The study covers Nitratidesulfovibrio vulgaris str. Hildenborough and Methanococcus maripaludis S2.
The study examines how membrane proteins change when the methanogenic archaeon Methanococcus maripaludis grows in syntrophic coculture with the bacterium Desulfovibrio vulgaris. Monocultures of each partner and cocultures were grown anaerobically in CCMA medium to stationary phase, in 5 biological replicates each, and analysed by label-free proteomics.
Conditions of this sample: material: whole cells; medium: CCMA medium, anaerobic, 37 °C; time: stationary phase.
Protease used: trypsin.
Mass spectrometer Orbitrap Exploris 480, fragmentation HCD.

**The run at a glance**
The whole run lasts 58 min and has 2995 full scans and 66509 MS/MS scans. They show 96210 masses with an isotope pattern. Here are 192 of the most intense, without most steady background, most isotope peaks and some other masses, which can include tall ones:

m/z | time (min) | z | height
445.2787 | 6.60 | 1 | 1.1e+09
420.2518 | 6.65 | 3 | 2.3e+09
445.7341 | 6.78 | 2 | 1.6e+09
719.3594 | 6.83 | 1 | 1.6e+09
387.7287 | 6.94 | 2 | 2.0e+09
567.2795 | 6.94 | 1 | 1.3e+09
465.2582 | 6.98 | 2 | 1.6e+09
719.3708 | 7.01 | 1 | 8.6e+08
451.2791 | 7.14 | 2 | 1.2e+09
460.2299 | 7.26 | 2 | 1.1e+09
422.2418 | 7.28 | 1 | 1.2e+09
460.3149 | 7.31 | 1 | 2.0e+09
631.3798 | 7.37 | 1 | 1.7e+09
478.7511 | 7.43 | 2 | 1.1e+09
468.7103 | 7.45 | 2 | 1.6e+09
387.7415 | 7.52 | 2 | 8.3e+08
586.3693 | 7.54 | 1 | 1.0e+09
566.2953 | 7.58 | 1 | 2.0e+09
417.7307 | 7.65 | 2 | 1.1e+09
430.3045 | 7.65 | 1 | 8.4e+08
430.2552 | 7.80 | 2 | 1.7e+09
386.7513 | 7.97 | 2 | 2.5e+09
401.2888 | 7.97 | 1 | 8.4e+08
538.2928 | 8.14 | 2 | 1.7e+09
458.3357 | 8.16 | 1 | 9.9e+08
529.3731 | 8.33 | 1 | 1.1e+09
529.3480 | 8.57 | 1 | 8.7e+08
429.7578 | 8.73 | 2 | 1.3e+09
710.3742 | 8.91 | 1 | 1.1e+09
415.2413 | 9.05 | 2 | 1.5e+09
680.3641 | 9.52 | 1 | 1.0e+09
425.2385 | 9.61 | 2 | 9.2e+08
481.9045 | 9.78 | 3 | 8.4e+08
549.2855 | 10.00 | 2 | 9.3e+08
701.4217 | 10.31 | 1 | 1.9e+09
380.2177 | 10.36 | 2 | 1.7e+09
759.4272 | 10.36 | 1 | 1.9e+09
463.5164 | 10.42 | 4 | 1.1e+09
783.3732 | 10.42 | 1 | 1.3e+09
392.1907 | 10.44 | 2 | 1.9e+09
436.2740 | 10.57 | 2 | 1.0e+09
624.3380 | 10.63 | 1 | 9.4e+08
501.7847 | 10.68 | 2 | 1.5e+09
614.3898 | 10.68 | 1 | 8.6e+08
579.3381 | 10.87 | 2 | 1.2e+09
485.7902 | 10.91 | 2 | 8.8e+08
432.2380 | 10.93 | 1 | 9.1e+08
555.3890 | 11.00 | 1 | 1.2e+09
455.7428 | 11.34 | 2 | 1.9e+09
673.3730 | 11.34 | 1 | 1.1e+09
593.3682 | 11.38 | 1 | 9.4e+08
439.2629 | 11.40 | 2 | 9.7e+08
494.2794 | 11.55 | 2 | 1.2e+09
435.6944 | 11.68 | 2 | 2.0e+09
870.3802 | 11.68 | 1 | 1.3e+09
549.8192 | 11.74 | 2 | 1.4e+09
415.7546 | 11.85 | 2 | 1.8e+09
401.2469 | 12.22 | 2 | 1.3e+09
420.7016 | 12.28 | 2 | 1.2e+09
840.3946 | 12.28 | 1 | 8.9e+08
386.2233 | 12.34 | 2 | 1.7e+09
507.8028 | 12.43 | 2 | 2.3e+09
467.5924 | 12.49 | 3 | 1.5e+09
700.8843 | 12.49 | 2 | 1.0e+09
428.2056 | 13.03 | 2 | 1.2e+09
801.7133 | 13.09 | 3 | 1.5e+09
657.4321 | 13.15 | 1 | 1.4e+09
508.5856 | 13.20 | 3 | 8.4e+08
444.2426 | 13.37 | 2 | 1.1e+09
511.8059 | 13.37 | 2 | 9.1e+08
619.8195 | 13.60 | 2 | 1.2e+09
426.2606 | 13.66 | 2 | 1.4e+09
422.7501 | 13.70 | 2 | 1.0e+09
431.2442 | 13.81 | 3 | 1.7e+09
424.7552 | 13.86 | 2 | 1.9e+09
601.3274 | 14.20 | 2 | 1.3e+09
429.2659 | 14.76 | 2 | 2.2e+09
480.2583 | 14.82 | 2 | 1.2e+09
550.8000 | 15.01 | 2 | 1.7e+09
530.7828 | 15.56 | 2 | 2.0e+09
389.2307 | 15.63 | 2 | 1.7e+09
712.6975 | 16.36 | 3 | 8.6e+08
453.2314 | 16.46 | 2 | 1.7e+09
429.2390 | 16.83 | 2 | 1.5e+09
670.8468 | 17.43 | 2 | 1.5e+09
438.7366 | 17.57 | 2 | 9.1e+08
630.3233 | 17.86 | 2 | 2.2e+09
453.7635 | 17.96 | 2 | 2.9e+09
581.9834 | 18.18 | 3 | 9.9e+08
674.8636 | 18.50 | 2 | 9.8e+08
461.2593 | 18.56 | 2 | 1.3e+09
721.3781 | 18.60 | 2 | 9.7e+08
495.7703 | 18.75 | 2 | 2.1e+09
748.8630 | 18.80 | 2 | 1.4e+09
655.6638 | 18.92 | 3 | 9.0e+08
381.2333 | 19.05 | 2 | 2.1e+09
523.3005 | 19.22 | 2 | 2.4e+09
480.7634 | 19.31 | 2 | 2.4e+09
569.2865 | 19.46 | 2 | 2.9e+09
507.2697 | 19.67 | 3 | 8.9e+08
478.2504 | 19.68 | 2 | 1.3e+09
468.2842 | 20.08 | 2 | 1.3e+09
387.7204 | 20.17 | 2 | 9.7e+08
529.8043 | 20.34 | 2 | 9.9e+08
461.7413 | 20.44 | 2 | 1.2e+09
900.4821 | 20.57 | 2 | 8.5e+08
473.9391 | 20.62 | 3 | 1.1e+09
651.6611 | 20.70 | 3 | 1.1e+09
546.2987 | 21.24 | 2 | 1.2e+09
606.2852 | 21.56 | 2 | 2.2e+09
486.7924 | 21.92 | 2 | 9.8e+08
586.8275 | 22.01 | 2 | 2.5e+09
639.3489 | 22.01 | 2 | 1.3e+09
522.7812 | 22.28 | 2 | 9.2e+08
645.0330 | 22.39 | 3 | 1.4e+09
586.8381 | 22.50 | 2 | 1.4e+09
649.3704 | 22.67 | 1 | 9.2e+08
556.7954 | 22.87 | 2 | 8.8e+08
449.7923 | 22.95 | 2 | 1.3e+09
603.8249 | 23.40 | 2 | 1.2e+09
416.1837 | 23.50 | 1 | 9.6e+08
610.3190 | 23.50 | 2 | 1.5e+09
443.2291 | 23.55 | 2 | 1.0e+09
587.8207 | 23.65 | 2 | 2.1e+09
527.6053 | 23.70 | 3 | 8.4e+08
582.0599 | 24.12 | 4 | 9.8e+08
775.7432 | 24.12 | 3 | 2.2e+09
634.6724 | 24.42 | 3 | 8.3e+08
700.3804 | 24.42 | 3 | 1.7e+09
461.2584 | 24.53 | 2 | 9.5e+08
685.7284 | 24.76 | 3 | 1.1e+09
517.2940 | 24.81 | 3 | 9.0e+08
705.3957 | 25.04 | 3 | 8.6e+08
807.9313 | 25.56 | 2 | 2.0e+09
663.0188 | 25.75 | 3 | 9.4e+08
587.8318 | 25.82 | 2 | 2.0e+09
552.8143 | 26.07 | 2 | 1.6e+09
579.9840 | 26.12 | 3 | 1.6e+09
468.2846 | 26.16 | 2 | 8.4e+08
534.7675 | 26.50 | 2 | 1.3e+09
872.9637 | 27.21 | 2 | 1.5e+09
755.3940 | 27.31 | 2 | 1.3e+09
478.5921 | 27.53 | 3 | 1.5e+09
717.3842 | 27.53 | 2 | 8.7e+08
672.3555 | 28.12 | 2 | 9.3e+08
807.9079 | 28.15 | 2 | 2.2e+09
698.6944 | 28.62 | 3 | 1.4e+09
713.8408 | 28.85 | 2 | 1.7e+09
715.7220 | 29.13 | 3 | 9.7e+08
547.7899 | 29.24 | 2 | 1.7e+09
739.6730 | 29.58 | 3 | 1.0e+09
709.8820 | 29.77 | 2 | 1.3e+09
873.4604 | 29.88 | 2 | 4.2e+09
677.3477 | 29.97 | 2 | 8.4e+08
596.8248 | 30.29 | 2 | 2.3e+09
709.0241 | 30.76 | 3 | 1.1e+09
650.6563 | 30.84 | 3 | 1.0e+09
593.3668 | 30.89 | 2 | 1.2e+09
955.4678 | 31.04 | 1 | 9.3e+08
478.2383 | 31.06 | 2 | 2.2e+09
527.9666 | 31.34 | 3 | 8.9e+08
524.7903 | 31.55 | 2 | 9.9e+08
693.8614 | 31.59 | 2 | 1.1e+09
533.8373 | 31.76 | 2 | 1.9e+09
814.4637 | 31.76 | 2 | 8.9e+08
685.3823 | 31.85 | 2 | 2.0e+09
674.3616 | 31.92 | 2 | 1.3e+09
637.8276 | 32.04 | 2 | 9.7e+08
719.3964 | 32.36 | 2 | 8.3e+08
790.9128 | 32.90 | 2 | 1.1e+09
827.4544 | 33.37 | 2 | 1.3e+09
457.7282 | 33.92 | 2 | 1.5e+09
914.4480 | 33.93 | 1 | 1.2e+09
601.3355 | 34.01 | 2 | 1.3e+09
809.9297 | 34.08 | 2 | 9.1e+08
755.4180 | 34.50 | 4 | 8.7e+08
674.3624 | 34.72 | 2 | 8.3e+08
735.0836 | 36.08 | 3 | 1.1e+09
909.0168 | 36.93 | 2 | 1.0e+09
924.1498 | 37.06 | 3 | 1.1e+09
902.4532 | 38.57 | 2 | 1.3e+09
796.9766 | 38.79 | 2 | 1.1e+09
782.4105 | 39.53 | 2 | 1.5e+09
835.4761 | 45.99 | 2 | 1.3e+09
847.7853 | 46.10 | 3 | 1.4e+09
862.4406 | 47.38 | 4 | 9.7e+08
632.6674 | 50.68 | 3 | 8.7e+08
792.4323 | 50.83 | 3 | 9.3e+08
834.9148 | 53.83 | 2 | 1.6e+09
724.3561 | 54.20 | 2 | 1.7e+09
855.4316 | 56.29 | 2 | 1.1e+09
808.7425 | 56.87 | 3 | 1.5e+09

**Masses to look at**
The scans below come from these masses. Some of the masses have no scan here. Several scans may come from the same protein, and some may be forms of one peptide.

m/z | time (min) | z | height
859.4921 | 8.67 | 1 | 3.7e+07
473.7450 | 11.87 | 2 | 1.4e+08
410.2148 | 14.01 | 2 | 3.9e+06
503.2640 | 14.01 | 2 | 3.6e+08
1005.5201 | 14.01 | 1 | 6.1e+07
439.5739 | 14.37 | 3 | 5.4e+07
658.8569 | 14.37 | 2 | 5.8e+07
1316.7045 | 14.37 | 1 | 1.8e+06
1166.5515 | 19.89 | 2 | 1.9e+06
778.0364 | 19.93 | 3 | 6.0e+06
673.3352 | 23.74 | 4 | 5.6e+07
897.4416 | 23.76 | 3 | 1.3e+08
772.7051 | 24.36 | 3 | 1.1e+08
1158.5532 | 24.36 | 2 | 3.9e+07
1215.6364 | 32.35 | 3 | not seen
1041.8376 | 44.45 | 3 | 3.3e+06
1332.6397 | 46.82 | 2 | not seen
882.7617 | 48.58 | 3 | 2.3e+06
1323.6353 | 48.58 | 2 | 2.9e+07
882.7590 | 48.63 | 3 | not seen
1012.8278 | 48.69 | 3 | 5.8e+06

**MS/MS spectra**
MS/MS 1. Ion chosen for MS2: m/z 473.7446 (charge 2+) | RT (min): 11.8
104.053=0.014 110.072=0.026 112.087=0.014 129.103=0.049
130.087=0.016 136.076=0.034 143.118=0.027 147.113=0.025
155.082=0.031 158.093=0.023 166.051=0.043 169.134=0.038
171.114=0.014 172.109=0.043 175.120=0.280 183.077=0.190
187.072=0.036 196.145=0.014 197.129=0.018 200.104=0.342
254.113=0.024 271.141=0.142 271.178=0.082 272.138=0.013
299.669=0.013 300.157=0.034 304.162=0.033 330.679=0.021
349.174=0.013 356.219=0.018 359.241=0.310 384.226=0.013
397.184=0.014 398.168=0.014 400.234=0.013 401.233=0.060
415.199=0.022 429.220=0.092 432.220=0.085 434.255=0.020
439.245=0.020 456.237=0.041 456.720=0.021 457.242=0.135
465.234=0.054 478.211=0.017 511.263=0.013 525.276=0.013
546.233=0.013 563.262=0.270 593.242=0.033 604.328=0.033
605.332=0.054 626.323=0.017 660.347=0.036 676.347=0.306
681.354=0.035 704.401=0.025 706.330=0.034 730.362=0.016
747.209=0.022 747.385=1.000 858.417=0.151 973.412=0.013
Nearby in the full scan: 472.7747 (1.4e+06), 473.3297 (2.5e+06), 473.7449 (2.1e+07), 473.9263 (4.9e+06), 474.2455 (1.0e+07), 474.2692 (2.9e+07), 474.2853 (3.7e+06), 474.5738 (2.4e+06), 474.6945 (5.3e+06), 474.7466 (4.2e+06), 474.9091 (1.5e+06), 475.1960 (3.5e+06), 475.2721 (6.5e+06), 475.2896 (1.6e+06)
Proposed sequence: AQALMQER
Confidence: high
Labelled peaks: 747.39 -> y6, 200.10 -> b2, 676.35 -> y5, 175.12 -> y1, 563.26 -> y4, 183.08 -> b2-NH3, 858.42 -> y7-NH3, 271.14 -> b3, 429.22 -> y7-H2O++, 432.22 -> y3, 465.23 -> p-NH3++, 172.11 -> a2, 304.16 -> y2, 254.11 -> b3-NH3, 158.09 -> y1-NH3, 415.20 -> y3-NH3, 730.36 -> y6-NH3, 104.05 -> immonium M, 112.09 -> immonium R-NH3, 546.23 -> y4-NH3, 384.23 -> b4

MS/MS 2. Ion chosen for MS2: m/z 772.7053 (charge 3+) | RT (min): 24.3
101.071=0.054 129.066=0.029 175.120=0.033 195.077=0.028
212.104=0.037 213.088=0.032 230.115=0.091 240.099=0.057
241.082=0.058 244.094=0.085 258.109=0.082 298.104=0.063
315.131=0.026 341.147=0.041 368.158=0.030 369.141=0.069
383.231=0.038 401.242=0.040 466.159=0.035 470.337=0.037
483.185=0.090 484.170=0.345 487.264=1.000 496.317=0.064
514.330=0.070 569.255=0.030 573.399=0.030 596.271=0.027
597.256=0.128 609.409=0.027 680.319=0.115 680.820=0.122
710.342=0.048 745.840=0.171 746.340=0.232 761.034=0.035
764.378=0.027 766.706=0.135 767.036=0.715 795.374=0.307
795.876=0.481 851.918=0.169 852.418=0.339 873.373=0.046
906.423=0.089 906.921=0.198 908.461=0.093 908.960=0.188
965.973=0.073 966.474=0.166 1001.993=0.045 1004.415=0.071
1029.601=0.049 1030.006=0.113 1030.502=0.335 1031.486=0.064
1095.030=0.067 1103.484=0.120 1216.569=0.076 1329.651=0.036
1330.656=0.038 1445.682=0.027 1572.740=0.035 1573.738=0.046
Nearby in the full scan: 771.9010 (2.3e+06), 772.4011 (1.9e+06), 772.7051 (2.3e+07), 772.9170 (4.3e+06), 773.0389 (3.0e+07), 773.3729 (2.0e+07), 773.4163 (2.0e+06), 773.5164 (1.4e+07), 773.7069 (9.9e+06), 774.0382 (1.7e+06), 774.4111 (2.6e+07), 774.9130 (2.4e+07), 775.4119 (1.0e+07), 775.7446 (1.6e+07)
Proposed sequence: QEGADLIVMGANTREEDPGASR
Confidence: fairly high
Labelled peaks: 487.26 -> y5, 767.04 -> p-NH3+++, 795.88 -> y15++ M+1, 484.17 -> b5-NH3, 852.42 -> y16++ M+1, 795.37 -> y15++, 746.34 -> y14++ M+1, 908.96 -> y17++ M+1, 745.84 -> y14++, 851.92 -> y16++, 966.47 -> y18++ M+1, 766.71 -> p-H2O+++, 597.26 -> b6-NH3, 680.82 -> y13++ M+1, 680.32 -> y13++, 1030.01 -> y20++, 908.46 -> y17++, 230.12 -> a2, 483.19 -> b5-H2O, 906.42 -> b17-H2O++, 244.09 -> internal-GAD, 258.11 -> b2, 965.97 -> y18++, 369.14 -> b4-NH3, 298.10 -> b3-NH3, 241.08 -> b2-NH3, 240.10 -> b2-H2O, 101.07 -> a1, 710.34 -> b7-NH3, 341.15 -> internal-DPGA, 175.12 -> y1, 213.09 -> internal-DP, 368.16 -> b4-H2O, 129.07 -> internal-GA, 596.27 -> b6-H2O, 315.13 -> b3

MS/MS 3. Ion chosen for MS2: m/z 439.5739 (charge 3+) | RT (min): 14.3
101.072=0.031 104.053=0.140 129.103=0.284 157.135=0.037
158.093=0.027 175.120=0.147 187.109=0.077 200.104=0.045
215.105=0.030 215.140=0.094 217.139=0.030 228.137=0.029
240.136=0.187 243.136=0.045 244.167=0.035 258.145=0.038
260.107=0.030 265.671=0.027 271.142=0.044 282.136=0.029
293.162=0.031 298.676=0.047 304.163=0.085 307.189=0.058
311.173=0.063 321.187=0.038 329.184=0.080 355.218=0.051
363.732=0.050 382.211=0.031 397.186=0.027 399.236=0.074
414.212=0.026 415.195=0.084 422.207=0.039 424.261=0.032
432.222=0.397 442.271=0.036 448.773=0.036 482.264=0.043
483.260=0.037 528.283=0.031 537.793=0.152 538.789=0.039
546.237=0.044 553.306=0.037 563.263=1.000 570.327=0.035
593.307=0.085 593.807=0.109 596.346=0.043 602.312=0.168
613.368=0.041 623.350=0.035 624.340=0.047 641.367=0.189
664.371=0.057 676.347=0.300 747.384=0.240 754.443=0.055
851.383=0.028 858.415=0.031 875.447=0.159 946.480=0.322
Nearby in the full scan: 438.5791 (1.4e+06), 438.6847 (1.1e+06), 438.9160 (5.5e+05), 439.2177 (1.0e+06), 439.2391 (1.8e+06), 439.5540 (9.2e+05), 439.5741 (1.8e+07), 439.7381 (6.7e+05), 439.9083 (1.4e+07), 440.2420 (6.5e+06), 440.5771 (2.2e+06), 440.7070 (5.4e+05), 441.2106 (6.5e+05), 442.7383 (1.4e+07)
Against scan 1, the neutral mass is about 370.23 Da heavier. The peaks in common include scan 1's y1, y2, y3, y4, y5 and y6. Shifted by that mass: scan 1's b2 to 570.33 (b5 here), b3 to 641.37 (b6 here), b4 to 754.44 (b7 here).
Proposed sequence: IEKAQALMQER
Confidence: high
Labelled peaks: 563.26 -> y4, 432.22 -> y3, 946.48 -> y8, 676.35 -> y5, 747.38 -> y6, 641.37 -> b6, 240.14 -> internal-EK-H2O, 602.31 -> y10++, 875.45 -> y7, 537.79 -> y9++, 175.12 -> y1, 104.05 -> immonium M, 593.81 -> y10-NH3++, 215.14 -> a2, 304.16 -> y2, 593.31 -> y10-H2O++, 415.20 -> y3-NH3, 329.18 -> internal-EKA, 399.24 -> internal-KAQA, 311.17 -> internal-EKA-H2O, 754.44 -> b7, 624.34 -> b6-NH3, 200.10 -> internal-AQ, 243.14 -> b2, 546.24 -> y4-NH3, 271.14 -> internal-AQA, 613.37 -> a6, 321.19 -> b6++, 258.15 -> internal-EK, 553.31 -> b5-NH3, 442.27 -> b4, 570.33 -> b5, 623.35 -> b6-H2O, 424.26 -> b4-H2O, 858.42 -> y7-NH3, 101.07 -> immonium Q, 260.11 -> internal-MQ, 282.14 -> y4++, 158.09 -> y1-NH3, 414.21 -> y3-H2O

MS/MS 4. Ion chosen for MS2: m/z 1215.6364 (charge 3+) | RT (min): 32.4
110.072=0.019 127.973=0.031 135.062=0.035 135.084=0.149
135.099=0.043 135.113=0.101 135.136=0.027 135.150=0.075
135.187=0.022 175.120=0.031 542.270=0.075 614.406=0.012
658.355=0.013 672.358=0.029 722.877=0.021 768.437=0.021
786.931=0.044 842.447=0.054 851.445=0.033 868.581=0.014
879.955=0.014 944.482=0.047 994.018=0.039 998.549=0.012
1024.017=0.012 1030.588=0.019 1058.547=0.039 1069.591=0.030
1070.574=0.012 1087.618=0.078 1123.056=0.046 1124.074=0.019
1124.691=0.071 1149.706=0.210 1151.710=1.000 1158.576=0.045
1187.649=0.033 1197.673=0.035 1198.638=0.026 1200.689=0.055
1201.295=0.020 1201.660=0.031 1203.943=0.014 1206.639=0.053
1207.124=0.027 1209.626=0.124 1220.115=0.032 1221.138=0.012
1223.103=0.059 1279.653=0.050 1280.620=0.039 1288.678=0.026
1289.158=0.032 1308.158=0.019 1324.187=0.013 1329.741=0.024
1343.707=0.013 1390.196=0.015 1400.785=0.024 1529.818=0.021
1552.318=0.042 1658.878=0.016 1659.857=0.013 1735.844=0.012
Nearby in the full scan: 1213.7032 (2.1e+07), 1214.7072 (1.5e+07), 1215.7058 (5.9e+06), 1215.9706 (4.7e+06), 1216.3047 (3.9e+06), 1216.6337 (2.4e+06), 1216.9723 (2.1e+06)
Proposed sequence: ARQADLIVMAHHTKEGEVEEAEIGSTVEQVVLR
Confidence: high
Labelled peaks: 1209.63 -> p-H2O+++, 1087.62 -> y10, 542.27 -> b5, 1223.10 -> b22++, 1200.69 -> y11, 842.45 -> b15-H2O++, 1206.64 -> b11, 1279.65 -> b23++, 944.48 -> b17++, 1123.06 -> b20++, 1158.58 -> b21++, 786.93 -> b14++, 1552.32 -> y28++, 1058.55 -> b19++, 994.02 -> b18++, 851.45 -> b15++, 1220.12 -> y22++, 175.12 -> y1, 1069.59 -> b10, 672.36 -> b12++, 1400.79 -> y13, 1329.74 -> y12, 1529.82 -> y14, 768.44 -> b7, 722.88 -> b13++, 110.07 -> immonium H, 1308.16 -> b24++, 1030.59 -> y9, 1658.88 -> y15, 879.96 -> b16++, 1324.19 -> y24++, 1343.71 -> b12, 1070.57 -> y10-NH3, 998.55 -> b9, 614.41 -> y5

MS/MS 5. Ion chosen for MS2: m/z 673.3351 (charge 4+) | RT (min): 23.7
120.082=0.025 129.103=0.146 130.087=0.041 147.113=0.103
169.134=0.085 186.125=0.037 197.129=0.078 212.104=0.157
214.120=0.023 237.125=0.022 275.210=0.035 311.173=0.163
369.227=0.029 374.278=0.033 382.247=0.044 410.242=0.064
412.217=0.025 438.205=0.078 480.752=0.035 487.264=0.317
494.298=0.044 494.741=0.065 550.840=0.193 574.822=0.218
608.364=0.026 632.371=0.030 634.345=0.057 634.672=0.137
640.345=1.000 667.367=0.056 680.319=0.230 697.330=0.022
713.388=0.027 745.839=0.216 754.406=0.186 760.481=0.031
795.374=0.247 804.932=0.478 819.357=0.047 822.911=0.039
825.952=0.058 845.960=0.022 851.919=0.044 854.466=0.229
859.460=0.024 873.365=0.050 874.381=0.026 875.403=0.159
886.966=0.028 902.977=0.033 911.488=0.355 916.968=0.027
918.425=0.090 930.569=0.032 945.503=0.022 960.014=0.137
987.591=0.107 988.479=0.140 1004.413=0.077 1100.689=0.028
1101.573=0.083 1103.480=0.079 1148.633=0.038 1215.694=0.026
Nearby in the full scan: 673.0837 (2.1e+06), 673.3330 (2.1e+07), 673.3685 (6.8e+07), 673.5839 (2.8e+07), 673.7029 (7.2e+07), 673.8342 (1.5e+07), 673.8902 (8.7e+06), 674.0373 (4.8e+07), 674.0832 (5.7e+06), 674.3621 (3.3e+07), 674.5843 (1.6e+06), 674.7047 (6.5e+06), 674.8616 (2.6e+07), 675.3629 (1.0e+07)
Relative to scan 2, the neutral mass is about 374.22 Da heavier. Shared peaks include scan 2's y5, y13++, y14++, y15++ and y16++.
Proposed sequence: FARQEGADLIVMGANTREEDPGASR
Confidence: fairly high
Labelled peaks: 487.26 -> y5, 795.37 -> y15++, 680.32 -> y13++, 745.84 -> y14++, 875.40 -> b8, 988.48 -> b9, 1101.57 -> b10, 438.21 -> b8++, 851.92 -> y16++, 120.08 -> immonium F
Further peaks fit a co-eluting peptide: VPNVTYEDIGGLKEEVKK, 3+, precursor 673.37. Ions: 147.11 -> y1, 197.13 -> b2, 275.21 -> y2, 311.17 -> b3, 374.28 -> y3, 410.24 -> b4, 918.43 -> b8, 930.57 -> y8, 987.59 -> y9, 1215.69 -> y11

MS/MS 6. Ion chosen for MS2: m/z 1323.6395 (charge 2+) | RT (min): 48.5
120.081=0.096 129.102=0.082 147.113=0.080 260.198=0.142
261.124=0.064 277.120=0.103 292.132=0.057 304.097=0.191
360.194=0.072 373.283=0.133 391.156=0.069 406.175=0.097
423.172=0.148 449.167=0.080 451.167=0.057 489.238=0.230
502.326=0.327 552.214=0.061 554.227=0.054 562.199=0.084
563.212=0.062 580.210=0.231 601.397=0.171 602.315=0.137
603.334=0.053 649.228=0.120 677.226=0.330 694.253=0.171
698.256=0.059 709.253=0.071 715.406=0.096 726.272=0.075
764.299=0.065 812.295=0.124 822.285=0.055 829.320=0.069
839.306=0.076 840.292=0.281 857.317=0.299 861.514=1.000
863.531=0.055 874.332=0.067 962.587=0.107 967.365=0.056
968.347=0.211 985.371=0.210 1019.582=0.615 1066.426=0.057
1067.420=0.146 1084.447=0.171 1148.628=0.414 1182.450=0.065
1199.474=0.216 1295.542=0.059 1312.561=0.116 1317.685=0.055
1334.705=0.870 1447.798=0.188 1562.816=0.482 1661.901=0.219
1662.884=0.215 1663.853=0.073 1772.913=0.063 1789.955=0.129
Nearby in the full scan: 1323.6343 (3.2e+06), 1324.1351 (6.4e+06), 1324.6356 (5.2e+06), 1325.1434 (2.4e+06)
Proposed sequence: MGDFENYQVDIWEGTPYVEILK
Confidence: high
Labelled peaks: 861.51 -> y7, 1334.71 -> y11, 1019.58 -> y9, 1562.82 -> y13, 1148.63 -> y10, 677.23 -> b6-NH3, 502.33 -> y4, 857.32 -> b7, 840.29 -> b7-NH3, 580.21 -> b5, 489.24 -> internal-PYVE, 1661.90 -> y14, 1199.47 -> b10, 968.35 -> b8-NH3, 985.37 -> b8, 304.10 -> b3, 1447.80 -> y12, 1084.45 -> b9, 694.25 -> b6, 601.40 -> y5, 423.17 -> a4, 1067.42 -> b9-NH3, 260.20 -> y2, 373.28 -> y3, 1789.96 -> y15, 1312.56 -> b11, 277.12 -> internal-FE, 406.18 -> internal-NYQ, 120.08 -> immonium F, 715.41 -> internal-PYVEIL, 562.20 -> b5-H2O, 129.10 -> y1-H2O, 147.11 -> y1, 449.17 -> internal-GDFE, 839.31 -> b7-H2O, 360.19 -> internal-PYV, 829.32 -> a7, 1182.45 -> b10-NH3, 261.12 -> internal-PY, 1772.91 -> y15-NH3, 552.21 -> a5, 1295.54 -> b11-NH3, 292.13 -> internal-YQ, 451.17 -> b4, 1066.43 -> b9-H2O, 967.37 -> b8-H2O, 1317.69 -> y11-NH3, 554.23 -> internal-FENY

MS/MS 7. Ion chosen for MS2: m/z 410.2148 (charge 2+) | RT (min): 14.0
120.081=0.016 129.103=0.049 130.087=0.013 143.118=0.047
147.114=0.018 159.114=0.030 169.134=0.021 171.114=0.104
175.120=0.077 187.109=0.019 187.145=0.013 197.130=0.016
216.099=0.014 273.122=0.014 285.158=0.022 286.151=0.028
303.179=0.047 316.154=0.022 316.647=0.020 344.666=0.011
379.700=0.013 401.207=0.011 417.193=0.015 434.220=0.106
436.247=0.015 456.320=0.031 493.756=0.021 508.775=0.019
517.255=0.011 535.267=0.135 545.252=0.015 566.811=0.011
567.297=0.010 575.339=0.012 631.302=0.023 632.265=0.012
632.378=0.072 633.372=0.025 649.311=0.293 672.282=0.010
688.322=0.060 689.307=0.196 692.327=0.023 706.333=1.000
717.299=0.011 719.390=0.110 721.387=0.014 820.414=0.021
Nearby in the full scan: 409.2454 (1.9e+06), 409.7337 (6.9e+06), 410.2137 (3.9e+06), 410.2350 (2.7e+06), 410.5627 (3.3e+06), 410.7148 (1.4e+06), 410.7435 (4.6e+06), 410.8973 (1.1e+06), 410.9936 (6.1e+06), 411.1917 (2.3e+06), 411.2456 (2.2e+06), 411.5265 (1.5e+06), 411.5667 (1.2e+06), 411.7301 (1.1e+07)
Proposed sequence: IGNTMQR
Confidence: high
Labelled peaks: 706.33 -> y6, 649.31 -> y5, 689.31 -> y6-NH3, 535.27 -> y4, 434.22 -> y3, 171.11 -> b2, 175.12 -> y1, 688.32 -> y6-H2O, 143.12 -> a2, 303.18 -> y2, 286.15 -> y2-NH3, 631.30 -> y5-H2O, 316.15 -> y5-H2O++, 285.16 -> b3, 316.65 -> y5-NH3++, 417.19 -> y3-NH3, 273.12 -> internal-GNT, 216.10 -> internal-NT, 517.26 -> y4-H2O, 344.67 -> y6-H2O++, 401.21 -> p-H2O++

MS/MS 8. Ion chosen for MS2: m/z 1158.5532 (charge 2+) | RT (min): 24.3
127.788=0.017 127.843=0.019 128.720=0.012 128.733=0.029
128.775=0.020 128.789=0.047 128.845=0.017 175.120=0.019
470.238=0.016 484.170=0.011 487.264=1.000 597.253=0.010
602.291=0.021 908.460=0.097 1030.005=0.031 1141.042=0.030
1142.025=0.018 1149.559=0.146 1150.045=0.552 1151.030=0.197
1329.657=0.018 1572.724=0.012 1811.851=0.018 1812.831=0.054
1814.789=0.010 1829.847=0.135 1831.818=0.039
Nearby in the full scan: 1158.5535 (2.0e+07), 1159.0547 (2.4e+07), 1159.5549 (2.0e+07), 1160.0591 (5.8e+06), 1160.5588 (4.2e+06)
Same neutral mass as scan 2, in a different charge state and at about the same time. The peaks in common include scan 2's y1, y5, y17++ and y20++.
Proposed sequence: QEGADLIVMGANTREEDPGASR
Confidence: low
Labelled peaks: 487.26 -> y5, 1150.05 -> p-NH3++, 1149.56 -> p-H2O++, 1829.85 -> b17, 908.46 -> y17++, 1812.83 -> b17-NH3, 1030.01 -> y20++, 602.29 -> y6, 175.12 -> y1, 1811.85 -> b17-H2O, 470.24 -> y5-NH3, 1572.72 -> y15-NH3, 484.17 -> b5-NH3, 597.25 -> b6-NH3

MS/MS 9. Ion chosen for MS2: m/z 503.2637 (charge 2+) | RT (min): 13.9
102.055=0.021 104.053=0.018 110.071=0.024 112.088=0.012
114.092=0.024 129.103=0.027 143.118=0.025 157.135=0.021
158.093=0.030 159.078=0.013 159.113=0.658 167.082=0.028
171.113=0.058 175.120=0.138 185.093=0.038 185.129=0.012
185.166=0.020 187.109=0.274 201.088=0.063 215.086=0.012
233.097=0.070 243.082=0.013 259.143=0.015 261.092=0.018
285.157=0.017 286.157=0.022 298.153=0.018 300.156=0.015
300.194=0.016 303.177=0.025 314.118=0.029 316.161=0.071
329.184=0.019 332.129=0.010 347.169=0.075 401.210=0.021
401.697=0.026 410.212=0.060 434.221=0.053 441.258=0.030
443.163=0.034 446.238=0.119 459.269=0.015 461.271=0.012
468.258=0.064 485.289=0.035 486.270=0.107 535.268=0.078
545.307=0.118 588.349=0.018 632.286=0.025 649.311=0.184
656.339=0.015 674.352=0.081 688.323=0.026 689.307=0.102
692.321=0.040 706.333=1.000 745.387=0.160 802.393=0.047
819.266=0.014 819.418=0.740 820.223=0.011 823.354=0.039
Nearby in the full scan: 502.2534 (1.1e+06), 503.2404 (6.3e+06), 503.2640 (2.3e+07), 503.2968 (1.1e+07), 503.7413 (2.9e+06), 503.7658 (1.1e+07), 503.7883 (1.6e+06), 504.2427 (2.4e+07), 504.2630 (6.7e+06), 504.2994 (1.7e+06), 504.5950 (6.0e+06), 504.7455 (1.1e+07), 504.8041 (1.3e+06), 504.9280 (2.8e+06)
Against scan 7, the neutral mass is about 186.10 Da heavier. Shared peaks include that scan's y1, y2, y3, y4, y5 and y6.
Proposed sequence: SVIGNTMQR
Confidence: high
Labelled peaks: 706.33 -> y6, 819.42 -> y7, 159.11 -> a2, 187.11 -> b2, 649.31 -> y5, 175.12 -> y1, 689.31 -> y6-NH3, 535.27 -> y4, 233.10 -> internal-TM, 410.21 -> y7++, 171.11 -> internal-IG, 434.22 -> y3, 802.39 -> y7-NH3, 158.09 -> y1-NH3, 401.70 -> y7-NH3++, 688.32 -> y6-H2O, 632.29 -> y5-NH3, 303.18 -> y2, 143.12 -> internal-IG-CO, 401.21 -> y7-H2O++, 104.05 -> immonium M, 285.16 -> internal-IGN, 300.19 -> b3, 215.09 -> internal-TM-H2O, 112.09 -> immonium R-NH3
Further peaks fit a co-eluting peptide: EMAEVVGDR, 2+, precursor 503.24. Ions: 261.09 -> b2, 332.13 -> b3, 347.17 -> y3, 446.24 -> y4, 545.31 -> y5, 674.35 -> y6, 745.39 -> y7

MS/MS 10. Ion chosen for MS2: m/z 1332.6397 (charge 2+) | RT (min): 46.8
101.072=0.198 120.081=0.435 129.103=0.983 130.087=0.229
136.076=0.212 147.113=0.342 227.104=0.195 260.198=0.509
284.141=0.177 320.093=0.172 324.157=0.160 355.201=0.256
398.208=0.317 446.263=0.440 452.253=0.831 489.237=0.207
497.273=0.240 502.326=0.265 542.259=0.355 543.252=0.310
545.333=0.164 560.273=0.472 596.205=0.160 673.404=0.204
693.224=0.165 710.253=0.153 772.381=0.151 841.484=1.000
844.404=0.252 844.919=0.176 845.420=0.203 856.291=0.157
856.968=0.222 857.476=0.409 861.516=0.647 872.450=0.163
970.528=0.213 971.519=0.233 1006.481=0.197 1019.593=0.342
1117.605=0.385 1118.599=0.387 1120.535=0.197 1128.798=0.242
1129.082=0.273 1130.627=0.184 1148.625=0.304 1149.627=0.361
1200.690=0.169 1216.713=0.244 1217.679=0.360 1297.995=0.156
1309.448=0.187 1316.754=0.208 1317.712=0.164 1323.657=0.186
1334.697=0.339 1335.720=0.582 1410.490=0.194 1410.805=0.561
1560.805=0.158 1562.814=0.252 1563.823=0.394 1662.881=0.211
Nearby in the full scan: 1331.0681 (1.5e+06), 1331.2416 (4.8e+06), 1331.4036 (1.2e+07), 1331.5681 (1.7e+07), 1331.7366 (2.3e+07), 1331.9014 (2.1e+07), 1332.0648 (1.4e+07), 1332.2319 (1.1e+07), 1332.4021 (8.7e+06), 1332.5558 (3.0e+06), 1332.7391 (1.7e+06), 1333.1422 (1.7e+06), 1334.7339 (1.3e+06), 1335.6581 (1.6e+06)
Proposed sequence: M(ox)GDFENYQVDIWEGTPYVEILK as its M+2 isotope
Confidence: high
Labelled peaks: 129.10 -> y1-H2O, 861.52 -> y7, 260.20 -> y2, 120.08 -> immonium F, 1563.82 -> y13 M+1, 1149.63 -> y10 M+1, 147.11 -> y1, 1334.70 -> y11, 1148.63 -> y10, 502.33 -> y4, 1562.81 -> y13, 130.09 -> y1-NH3, 136.08 -> immonium Y, 489.24 -> internal-PYVE, 101.07 -> immonium Q, 320.09 -> b3, 693.22 -> b6-NH3, 596.21 -> b5, 856.29 -> b7-NH3, 710.25 -> b6

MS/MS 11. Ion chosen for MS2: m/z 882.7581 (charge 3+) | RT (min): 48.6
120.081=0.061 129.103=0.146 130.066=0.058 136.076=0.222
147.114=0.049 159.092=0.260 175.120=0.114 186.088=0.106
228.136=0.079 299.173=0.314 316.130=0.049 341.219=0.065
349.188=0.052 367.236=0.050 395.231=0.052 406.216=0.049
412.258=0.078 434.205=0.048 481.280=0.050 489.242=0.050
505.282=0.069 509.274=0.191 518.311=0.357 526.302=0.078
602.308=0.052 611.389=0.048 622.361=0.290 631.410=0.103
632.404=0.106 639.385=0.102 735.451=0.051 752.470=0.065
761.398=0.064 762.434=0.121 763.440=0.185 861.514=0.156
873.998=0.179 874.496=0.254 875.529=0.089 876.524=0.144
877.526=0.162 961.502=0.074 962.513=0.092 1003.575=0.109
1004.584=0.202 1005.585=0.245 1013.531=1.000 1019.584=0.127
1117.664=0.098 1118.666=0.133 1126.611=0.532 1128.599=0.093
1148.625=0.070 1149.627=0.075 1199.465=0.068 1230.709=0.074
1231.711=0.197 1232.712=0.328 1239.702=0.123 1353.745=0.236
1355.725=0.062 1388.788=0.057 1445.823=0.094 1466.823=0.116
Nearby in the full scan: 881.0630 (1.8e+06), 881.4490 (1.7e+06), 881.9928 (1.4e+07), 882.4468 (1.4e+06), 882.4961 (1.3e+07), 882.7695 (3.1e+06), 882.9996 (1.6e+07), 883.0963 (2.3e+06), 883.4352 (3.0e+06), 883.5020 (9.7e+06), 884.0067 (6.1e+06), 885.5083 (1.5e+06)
Same neutral mass as scan 6, at another charge and at about the same time. Shared peaks include scan 6's b10, y1, y7, y9 and y10.
Proposed sequence: MGDFENYQVDIWEGTPYVEILK
Confidence: low
Labelled peaks: 159.09 -> immonium W, 136.08 -> immonium Y, 861.51 -> y7, 129.10 -> y1-H2O, 1019.58 -> y9, 1149.63 -> y10 M+1, 1148.63 -> y10, 1199.47 -> b10, 120.08 -> immonium F, 147.11 -> y1
Further peaks fit a co-eluting peptide: GVYGGVNLQIMLPFVR, 2+, precursor 881.99. Ions: 175.12 -> y1, 434.21 -> b5, 518.31 -> y4, 762.43 -> y6, 1003.58 -> y8, 1230.71 -> y10

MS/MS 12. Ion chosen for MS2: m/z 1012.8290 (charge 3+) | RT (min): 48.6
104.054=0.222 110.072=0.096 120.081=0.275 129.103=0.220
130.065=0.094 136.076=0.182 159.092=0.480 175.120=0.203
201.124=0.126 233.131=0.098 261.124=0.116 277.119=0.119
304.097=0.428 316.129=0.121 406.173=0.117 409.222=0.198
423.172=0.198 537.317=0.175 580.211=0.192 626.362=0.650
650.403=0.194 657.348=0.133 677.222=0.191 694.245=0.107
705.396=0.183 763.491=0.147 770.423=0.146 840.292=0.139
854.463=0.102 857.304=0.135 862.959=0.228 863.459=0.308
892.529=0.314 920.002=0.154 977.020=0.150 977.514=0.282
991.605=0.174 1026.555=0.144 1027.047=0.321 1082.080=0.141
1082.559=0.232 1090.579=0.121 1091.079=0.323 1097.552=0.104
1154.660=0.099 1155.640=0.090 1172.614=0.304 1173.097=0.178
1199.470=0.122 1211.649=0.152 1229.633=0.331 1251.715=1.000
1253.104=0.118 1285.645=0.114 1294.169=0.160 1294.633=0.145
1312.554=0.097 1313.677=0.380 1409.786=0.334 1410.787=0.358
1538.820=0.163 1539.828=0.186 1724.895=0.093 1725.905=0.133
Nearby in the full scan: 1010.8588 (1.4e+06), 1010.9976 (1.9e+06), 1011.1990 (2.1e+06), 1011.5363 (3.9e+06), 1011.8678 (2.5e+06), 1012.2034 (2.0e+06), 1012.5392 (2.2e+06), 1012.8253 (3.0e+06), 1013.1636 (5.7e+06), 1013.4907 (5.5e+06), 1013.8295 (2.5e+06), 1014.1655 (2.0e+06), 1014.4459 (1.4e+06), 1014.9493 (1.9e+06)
Against scan 6, the neutral mass is about 390.20 Da heavier. Recurring here: that scan's b3, b5, b6, b10 and b11. Shifted by that mass: that scan's y1 to 537.32 (y4 here), y2 to 650.40 (y5 here), y3 to 763.49 (y6 here), y4 to 892.53 (y7 here), y5 to 991.61 (y8 here).
Proposed sequence: MGDFENYQVDIWEGTPYVEILKYAR
Confidence: high
Labelled peaks: 1251.72 -> y10, 626.36 -> y10++, 159.09 -> immonium W, 304.10 -> b3, 1410.79 -> y12 M+1, 1409.79 -> y12, 892.53 -> y7, 863.46 -> y14++ M+1, 977.51 -> y16++ M+1, 120.08 -> immonium F, 862.96 -> y14++, 104.05 -> immonium M, 175.12 -> y1, 409.22 -> y3, 650.40 -> y5, 580.21 -> b5, 677.22 -> b6-NH3, 1539.83 -> y13 M+1, 705.40 -> y12++, 136.08 -> immonium Y, 537.32 -> y4, 991.61 -> y8, 1538.82 -> y13, 977.02 -> y16++, 763.49 -> y6, 1026.56 -> y17++, 1082.08 -> y18-NH3++, 840.29 -> b7-NH3, 1725.91 -> y14 M+1, 1199.47 -> b10, 316.13 -> internal-WE, 1090.58 -> y18++, 277.12 -> internal-FE, 406.17 -> internal-NYQ, 261.12 -> internal-PY, 694.25 -> b6, 1154.66 -> y9, 233.13 -> internal-PY-CO, 1312.55 -> b11, 1724.90 -> y14

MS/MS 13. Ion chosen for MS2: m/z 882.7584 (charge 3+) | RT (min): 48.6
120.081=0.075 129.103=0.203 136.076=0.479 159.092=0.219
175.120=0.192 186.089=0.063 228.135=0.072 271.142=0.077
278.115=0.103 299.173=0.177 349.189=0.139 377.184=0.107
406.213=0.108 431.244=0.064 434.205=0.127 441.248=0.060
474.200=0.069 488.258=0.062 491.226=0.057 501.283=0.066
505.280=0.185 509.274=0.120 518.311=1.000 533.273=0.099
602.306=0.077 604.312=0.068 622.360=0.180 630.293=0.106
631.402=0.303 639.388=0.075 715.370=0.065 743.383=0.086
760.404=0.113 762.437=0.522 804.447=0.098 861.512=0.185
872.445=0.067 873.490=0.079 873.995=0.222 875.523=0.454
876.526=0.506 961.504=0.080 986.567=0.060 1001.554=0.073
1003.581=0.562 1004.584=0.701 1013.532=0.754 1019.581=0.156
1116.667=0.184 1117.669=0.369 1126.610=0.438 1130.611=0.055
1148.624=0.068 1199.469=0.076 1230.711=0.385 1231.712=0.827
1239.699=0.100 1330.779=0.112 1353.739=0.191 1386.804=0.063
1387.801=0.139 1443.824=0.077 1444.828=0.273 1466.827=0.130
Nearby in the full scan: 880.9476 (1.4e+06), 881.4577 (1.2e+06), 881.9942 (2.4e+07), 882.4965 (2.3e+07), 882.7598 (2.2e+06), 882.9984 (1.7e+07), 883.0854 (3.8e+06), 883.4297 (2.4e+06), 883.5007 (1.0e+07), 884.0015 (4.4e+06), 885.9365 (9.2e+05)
The same neutral mass as scan 6, at another charge and at about the same time. Recurring here: that scan's b10, y7, y9 and y10.
Proposed sequence: MGDFENYQVDIWEGTPYVEILK
Confidence: low
Labelled peaks: 136.08 -> immonium Y, 159.09 -> immonium W, 129.10 -> y1-H2O, 861.51 -> y7, 1019.58 -> y9, 1199.47 -> b10, 120.08 -> immonium F, 1001.55 -> y9-H2O, 1148.62 -> y10, 501.28 -> y9-H2O++, 1130.61 -> y10-H2O
Further peaks fit a co-eluting peptide: GVYGGVNLQIMLPFVR, 2+, precursor 881.99. Ions: 175.12 -> y1, 377.18 -> b4, 434.21 -> b5, 518.31 -> y4, 533.27 -> b6, 760.40 -> b8, 762.44 -> y6, 875.52 -> y7, 1003.58 -> y8, 1116.67 -> y9, 1230.71 -> y10

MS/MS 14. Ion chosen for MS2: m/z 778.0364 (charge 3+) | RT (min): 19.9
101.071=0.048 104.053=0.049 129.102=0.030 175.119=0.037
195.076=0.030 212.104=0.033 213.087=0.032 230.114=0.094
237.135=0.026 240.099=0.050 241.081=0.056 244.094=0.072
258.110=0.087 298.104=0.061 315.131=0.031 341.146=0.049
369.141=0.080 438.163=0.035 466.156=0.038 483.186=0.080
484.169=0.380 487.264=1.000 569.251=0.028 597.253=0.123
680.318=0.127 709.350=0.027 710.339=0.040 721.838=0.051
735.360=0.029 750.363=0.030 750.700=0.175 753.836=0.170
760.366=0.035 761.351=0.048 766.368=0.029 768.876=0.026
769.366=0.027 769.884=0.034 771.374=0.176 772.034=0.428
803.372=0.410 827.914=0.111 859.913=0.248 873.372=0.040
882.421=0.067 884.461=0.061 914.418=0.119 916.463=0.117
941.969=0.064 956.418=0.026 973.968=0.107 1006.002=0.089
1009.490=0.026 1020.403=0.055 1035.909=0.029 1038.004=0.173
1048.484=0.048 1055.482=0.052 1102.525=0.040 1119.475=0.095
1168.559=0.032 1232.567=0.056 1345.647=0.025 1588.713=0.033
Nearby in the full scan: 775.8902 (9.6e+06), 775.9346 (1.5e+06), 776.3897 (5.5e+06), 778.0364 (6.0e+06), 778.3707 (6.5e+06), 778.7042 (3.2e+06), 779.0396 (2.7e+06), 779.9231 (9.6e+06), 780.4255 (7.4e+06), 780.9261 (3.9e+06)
Compared with scan 2, this peptide measures about 15.99 Da heavier. Shared peaks include that scan's b2, b3, y1, y5 and y13++. Shifted by that mass, divided by the ion's charge: scan 2's y14++ to 753.84, y15++ to 803.37, y16++ to 859.91, y17++ to 916.46, y18++ to 973.97.
Proposed sequence: QEGADLIVM(ox)GANTREEDPGASR
Confidence: high
Labelled peaks: 487.26 -> y5, 772.03 -> p-H2O+++, 803.37 -> y15++, 484.17 -> b5-NH3, 859.91 -> y16++, 771.37 -> y15-CH4SO++, 1038.00 -> y20++, 753.84 -> y14++, 680.32 -> y13++, 597.25 -> b6-NH3, 914.42 -> b17-H2O++, 916.46 -> y17++, 827.91 -> y16-CH4SO++, 973.97 -> y18++, 230.11 -> a2, 1006.00 -> y20-CH4SO++, 258.11 -> b2, 369.14 -> b4-NH3, 483.19 -> b5-H2O, 244.09 -> internal-GAD, 941.97 -> y18-CH4SO++, 298.10 -> b3-NH3, 884.46 -> y17-CH4SO++, 241.08 -> b2-NH3, 721.84 -> y14-CH4SO++, 240.10 -> b2-H2O, 341.15 -> internal-DPGA, 104.05 -> immonium M, 101.07 -> a1, 710.34 -> b7-NH3, 1102.53 -> y21++, 175.12 -> y1, 1588.71 -> y15-NH3, 213.09 -> internal-DP, 315.13 -> b3, 709.35 -> b7-H2O, 1009.49 -> y19++

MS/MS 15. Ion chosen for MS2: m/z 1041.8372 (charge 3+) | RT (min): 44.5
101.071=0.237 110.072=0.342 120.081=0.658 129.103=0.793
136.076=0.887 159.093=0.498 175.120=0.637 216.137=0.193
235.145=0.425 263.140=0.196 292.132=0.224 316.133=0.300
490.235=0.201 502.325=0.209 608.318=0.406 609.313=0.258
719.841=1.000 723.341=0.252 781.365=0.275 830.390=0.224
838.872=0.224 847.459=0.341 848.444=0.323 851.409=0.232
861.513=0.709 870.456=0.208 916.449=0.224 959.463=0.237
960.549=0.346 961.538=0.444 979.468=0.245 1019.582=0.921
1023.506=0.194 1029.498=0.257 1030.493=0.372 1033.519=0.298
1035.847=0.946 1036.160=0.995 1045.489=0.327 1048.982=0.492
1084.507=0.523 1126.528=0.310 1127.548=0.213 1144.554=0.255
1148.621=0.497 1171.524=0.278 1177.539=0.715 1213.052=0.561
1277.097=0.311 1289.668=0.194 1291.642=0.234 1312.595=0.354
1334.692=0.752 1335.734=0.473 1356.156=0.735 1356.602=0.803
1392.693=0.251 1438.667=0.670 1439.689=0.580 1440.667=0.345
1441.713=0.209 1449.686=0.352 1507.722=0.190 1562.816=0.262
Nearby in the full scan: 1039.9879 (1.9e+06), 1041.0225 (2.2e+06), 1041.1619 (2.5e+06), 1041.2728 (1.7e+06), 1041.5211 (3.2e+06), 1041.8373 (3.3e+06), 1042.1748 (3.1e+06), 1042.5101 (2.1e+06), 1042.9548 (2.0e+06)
Compared with scan 6, the neutral mass is about 477.23 Da heavier. Recurring here: that scan's y4, y7, y9, y10, y11 and y13.
Proposed sequence: YVSKMGDFENYQVDIWEGTPYVEILK
Confidence: fairly high
Labelled peaks: 1036.16 -> p-NH3+++, 1035.85 -> p-H2O+++, 1019.58 -> y9, 136.08 -> immonium Y, 129.10 -> y1-H2O, 1334.69 -> y11, 861.51 -> y7, 120.08 -> immonium F, 159.09 -> immonium W, 1148.62 -> y10, 235.15 -> a2, 1171.52 -> b10, 781.37 -> b7, 1562.82 -> y13, 609.31 -> b5, 101.07 -> immonium Q, 838.87 -> b14++, 502.33 -> y4, 263.14 -> b2

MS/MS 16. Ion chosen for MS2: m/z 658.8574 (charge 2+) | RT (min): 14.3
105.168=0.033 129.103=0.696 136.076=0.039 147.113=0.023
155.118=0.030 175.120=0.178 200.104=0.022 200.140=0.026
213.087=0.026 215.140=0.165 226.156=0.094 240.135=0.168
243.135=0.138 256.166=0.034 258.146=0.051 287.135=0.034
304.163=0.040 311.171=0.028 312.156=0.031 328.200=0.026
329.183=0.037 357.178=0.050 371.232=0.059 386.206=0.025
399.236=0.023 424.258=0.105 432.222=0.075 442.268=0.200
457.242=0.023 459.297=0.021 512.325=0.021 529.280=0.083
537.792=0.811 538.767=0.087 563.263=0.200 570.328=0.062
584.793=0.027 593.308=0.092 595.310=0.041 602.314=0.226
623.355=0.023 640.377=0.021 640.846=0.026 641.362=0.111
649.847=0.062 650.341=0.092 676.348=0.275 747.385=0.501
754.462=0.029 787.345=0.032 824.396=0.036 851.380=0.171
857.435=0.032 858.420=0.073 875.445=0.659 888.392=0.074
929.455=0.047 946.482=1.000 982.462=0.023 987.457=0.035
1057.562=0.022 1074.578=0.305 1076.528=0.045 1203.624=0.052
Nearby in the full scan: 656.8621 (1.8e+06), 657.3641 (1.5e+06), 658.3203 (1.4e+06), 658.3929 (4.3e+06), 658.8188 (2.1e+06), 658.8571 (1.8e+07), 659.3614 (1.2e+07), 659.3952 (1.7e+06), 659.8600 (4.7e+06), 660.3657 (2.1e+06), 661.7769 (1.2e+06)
The same neutral mass as scan 3, at another charge and at about the same time. Shared peaks include that scan's y3, y4, y5, y6, y7, y8, y9++ and y10++.
Proposed sequence: IEKAQALMQER
Confidence: high
Labelled peaks: 946.48 -> y8, 537.79 -> y9++, 875.45 -> y7, 747.39 -> y6, 1074.58 -> y9, 676.35 -> y5, 602.31 -> y10++, 442.27 -> b4, 563.26 -> y4, 175.12 -> y1, 240.14 -> internal-EK-H2O, 215.14 -> a2, 243.14 -> b2, 641.36 -> b6, 424.26 -> b4-H2O, 650.34 -> p-NH3++, 593.31 -> y10-H2O++, 529.28 -> y9-NH3++, 432.22 -> y3, 858.42 -> y7-NH3, 649.85 -> p-H2O++, 570.33 -> b5, 371.23 -> b3, 1203.62 -> y10, 258.15 -> internal-EK, 929.46 -> y8-NH3, 304.16 -> y2, 329.18 -> internal-EKA, 287.14 -> y2-NH3, 857.44 -> y7-H2O, 311.17 -> internal-EKA-H2O, 328.20 -> internal-KAQ, 200.14 -> internal-KA, 623.36 -> b6-H2O, 399.24 -> internal-KAQA, 457.24 -> internal-EKAQ, 200.10 -> internal-AQ

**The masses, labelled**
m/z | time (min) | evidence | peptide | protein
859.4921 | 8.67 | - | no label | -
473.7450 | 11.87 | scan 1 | AQALMQER | Universal stress protein family (Q72FF3)
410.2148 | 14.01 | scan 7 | IGNTMQR | Universal stress protein family (Q72FF3)
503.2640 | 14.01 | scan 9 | SVIGNTMQR | Universal stress protein family (Q72FF3)
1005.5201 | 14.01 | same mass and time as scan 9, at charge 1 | SVIGNTMQR | Universal stress protein family (Q72FF3)
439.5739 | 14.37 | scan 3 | IEKAQALMQER | Universal stress protein family (Q72FF3)
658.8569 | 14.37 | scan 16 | IEKAQALMQER | Universal stress protein family (Q72FF3)
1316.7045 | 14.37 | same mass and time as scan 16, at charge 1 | IEKAQALMQER | Universal stress protein family (Q72FF3)
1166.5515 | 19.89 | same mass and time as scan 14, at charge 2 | QEGADLIVM(ox)GANTREEDPGASR | Universal stress protein family (Q72FF3)
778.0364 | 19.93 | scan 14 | QEGADLIVM(ox)GANTREEDPGASR | Universal stress protein family (Q72FF3)
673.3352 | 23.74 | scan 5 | FARQEGADLIVMGANTREEDPGASR | Universal stress protein family (Q72FF3)
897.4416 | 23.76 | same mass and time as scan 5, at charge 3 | FARQEGADLIVMGANTREEDPGASR | Universal stress protein family (Q72FF3)
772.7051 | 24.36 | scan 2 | QEGADLIVMGANTREEDPGASR | Universal stress protein family (Q72FF3)
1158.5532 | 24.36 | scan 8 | QEGADLIVMGANTREEDPGASR (uncertain) | Universal stress protein family (Q72FF3), if the peptide is right
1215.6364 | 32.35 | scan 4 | ARQADLIVMAHHTKEGEVEEAEIGSTVEQVVLR | Universal stress protein family (Q72FF3)
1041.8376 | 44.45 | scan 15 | YVSKMGDFENYQVDIWEGTPYVEILK | Universal stress protein family (Q72FF3)
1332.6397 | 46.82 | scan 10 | M(ox)GDFENYQVDIWEGTPYVEILK as its M+2 isotope | Universal stress protein family (Q72FF3)
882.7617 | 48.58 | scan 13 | MGDFENYQVDIWEGTPYVEILK (uncertain) | Universal stress protein family (Q72FF3), if the peptide is right
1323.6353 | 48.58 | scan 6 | MGDFENYQVDIWEGTPYVEILK | Universal stress protein family (Q72FF3)
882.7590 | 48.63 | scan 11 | MGDFENYQVDIWEGTPYVEILK (uncertain) | Universal stress protein family (Q72FF3), if the peptide is right
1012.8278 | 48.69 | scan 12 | MGDFENYQVDIWEGTPYVEILKYAR | Universal stress protein family (Q72FF3)

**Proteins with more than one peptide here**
- Scans 1, 2, 3, 4, 5, 6, 7, 9, 10, 12, 14, 15 and 16: 10 peptides of Universal stress protein family (DVU_0261, Q72FF3, Nitratidesulfovibrio vulgaris). These scans cover residues 105-129, 132-140 and 220-292 of its 308 residues. Scans 8, 11 and 13 may belong here too.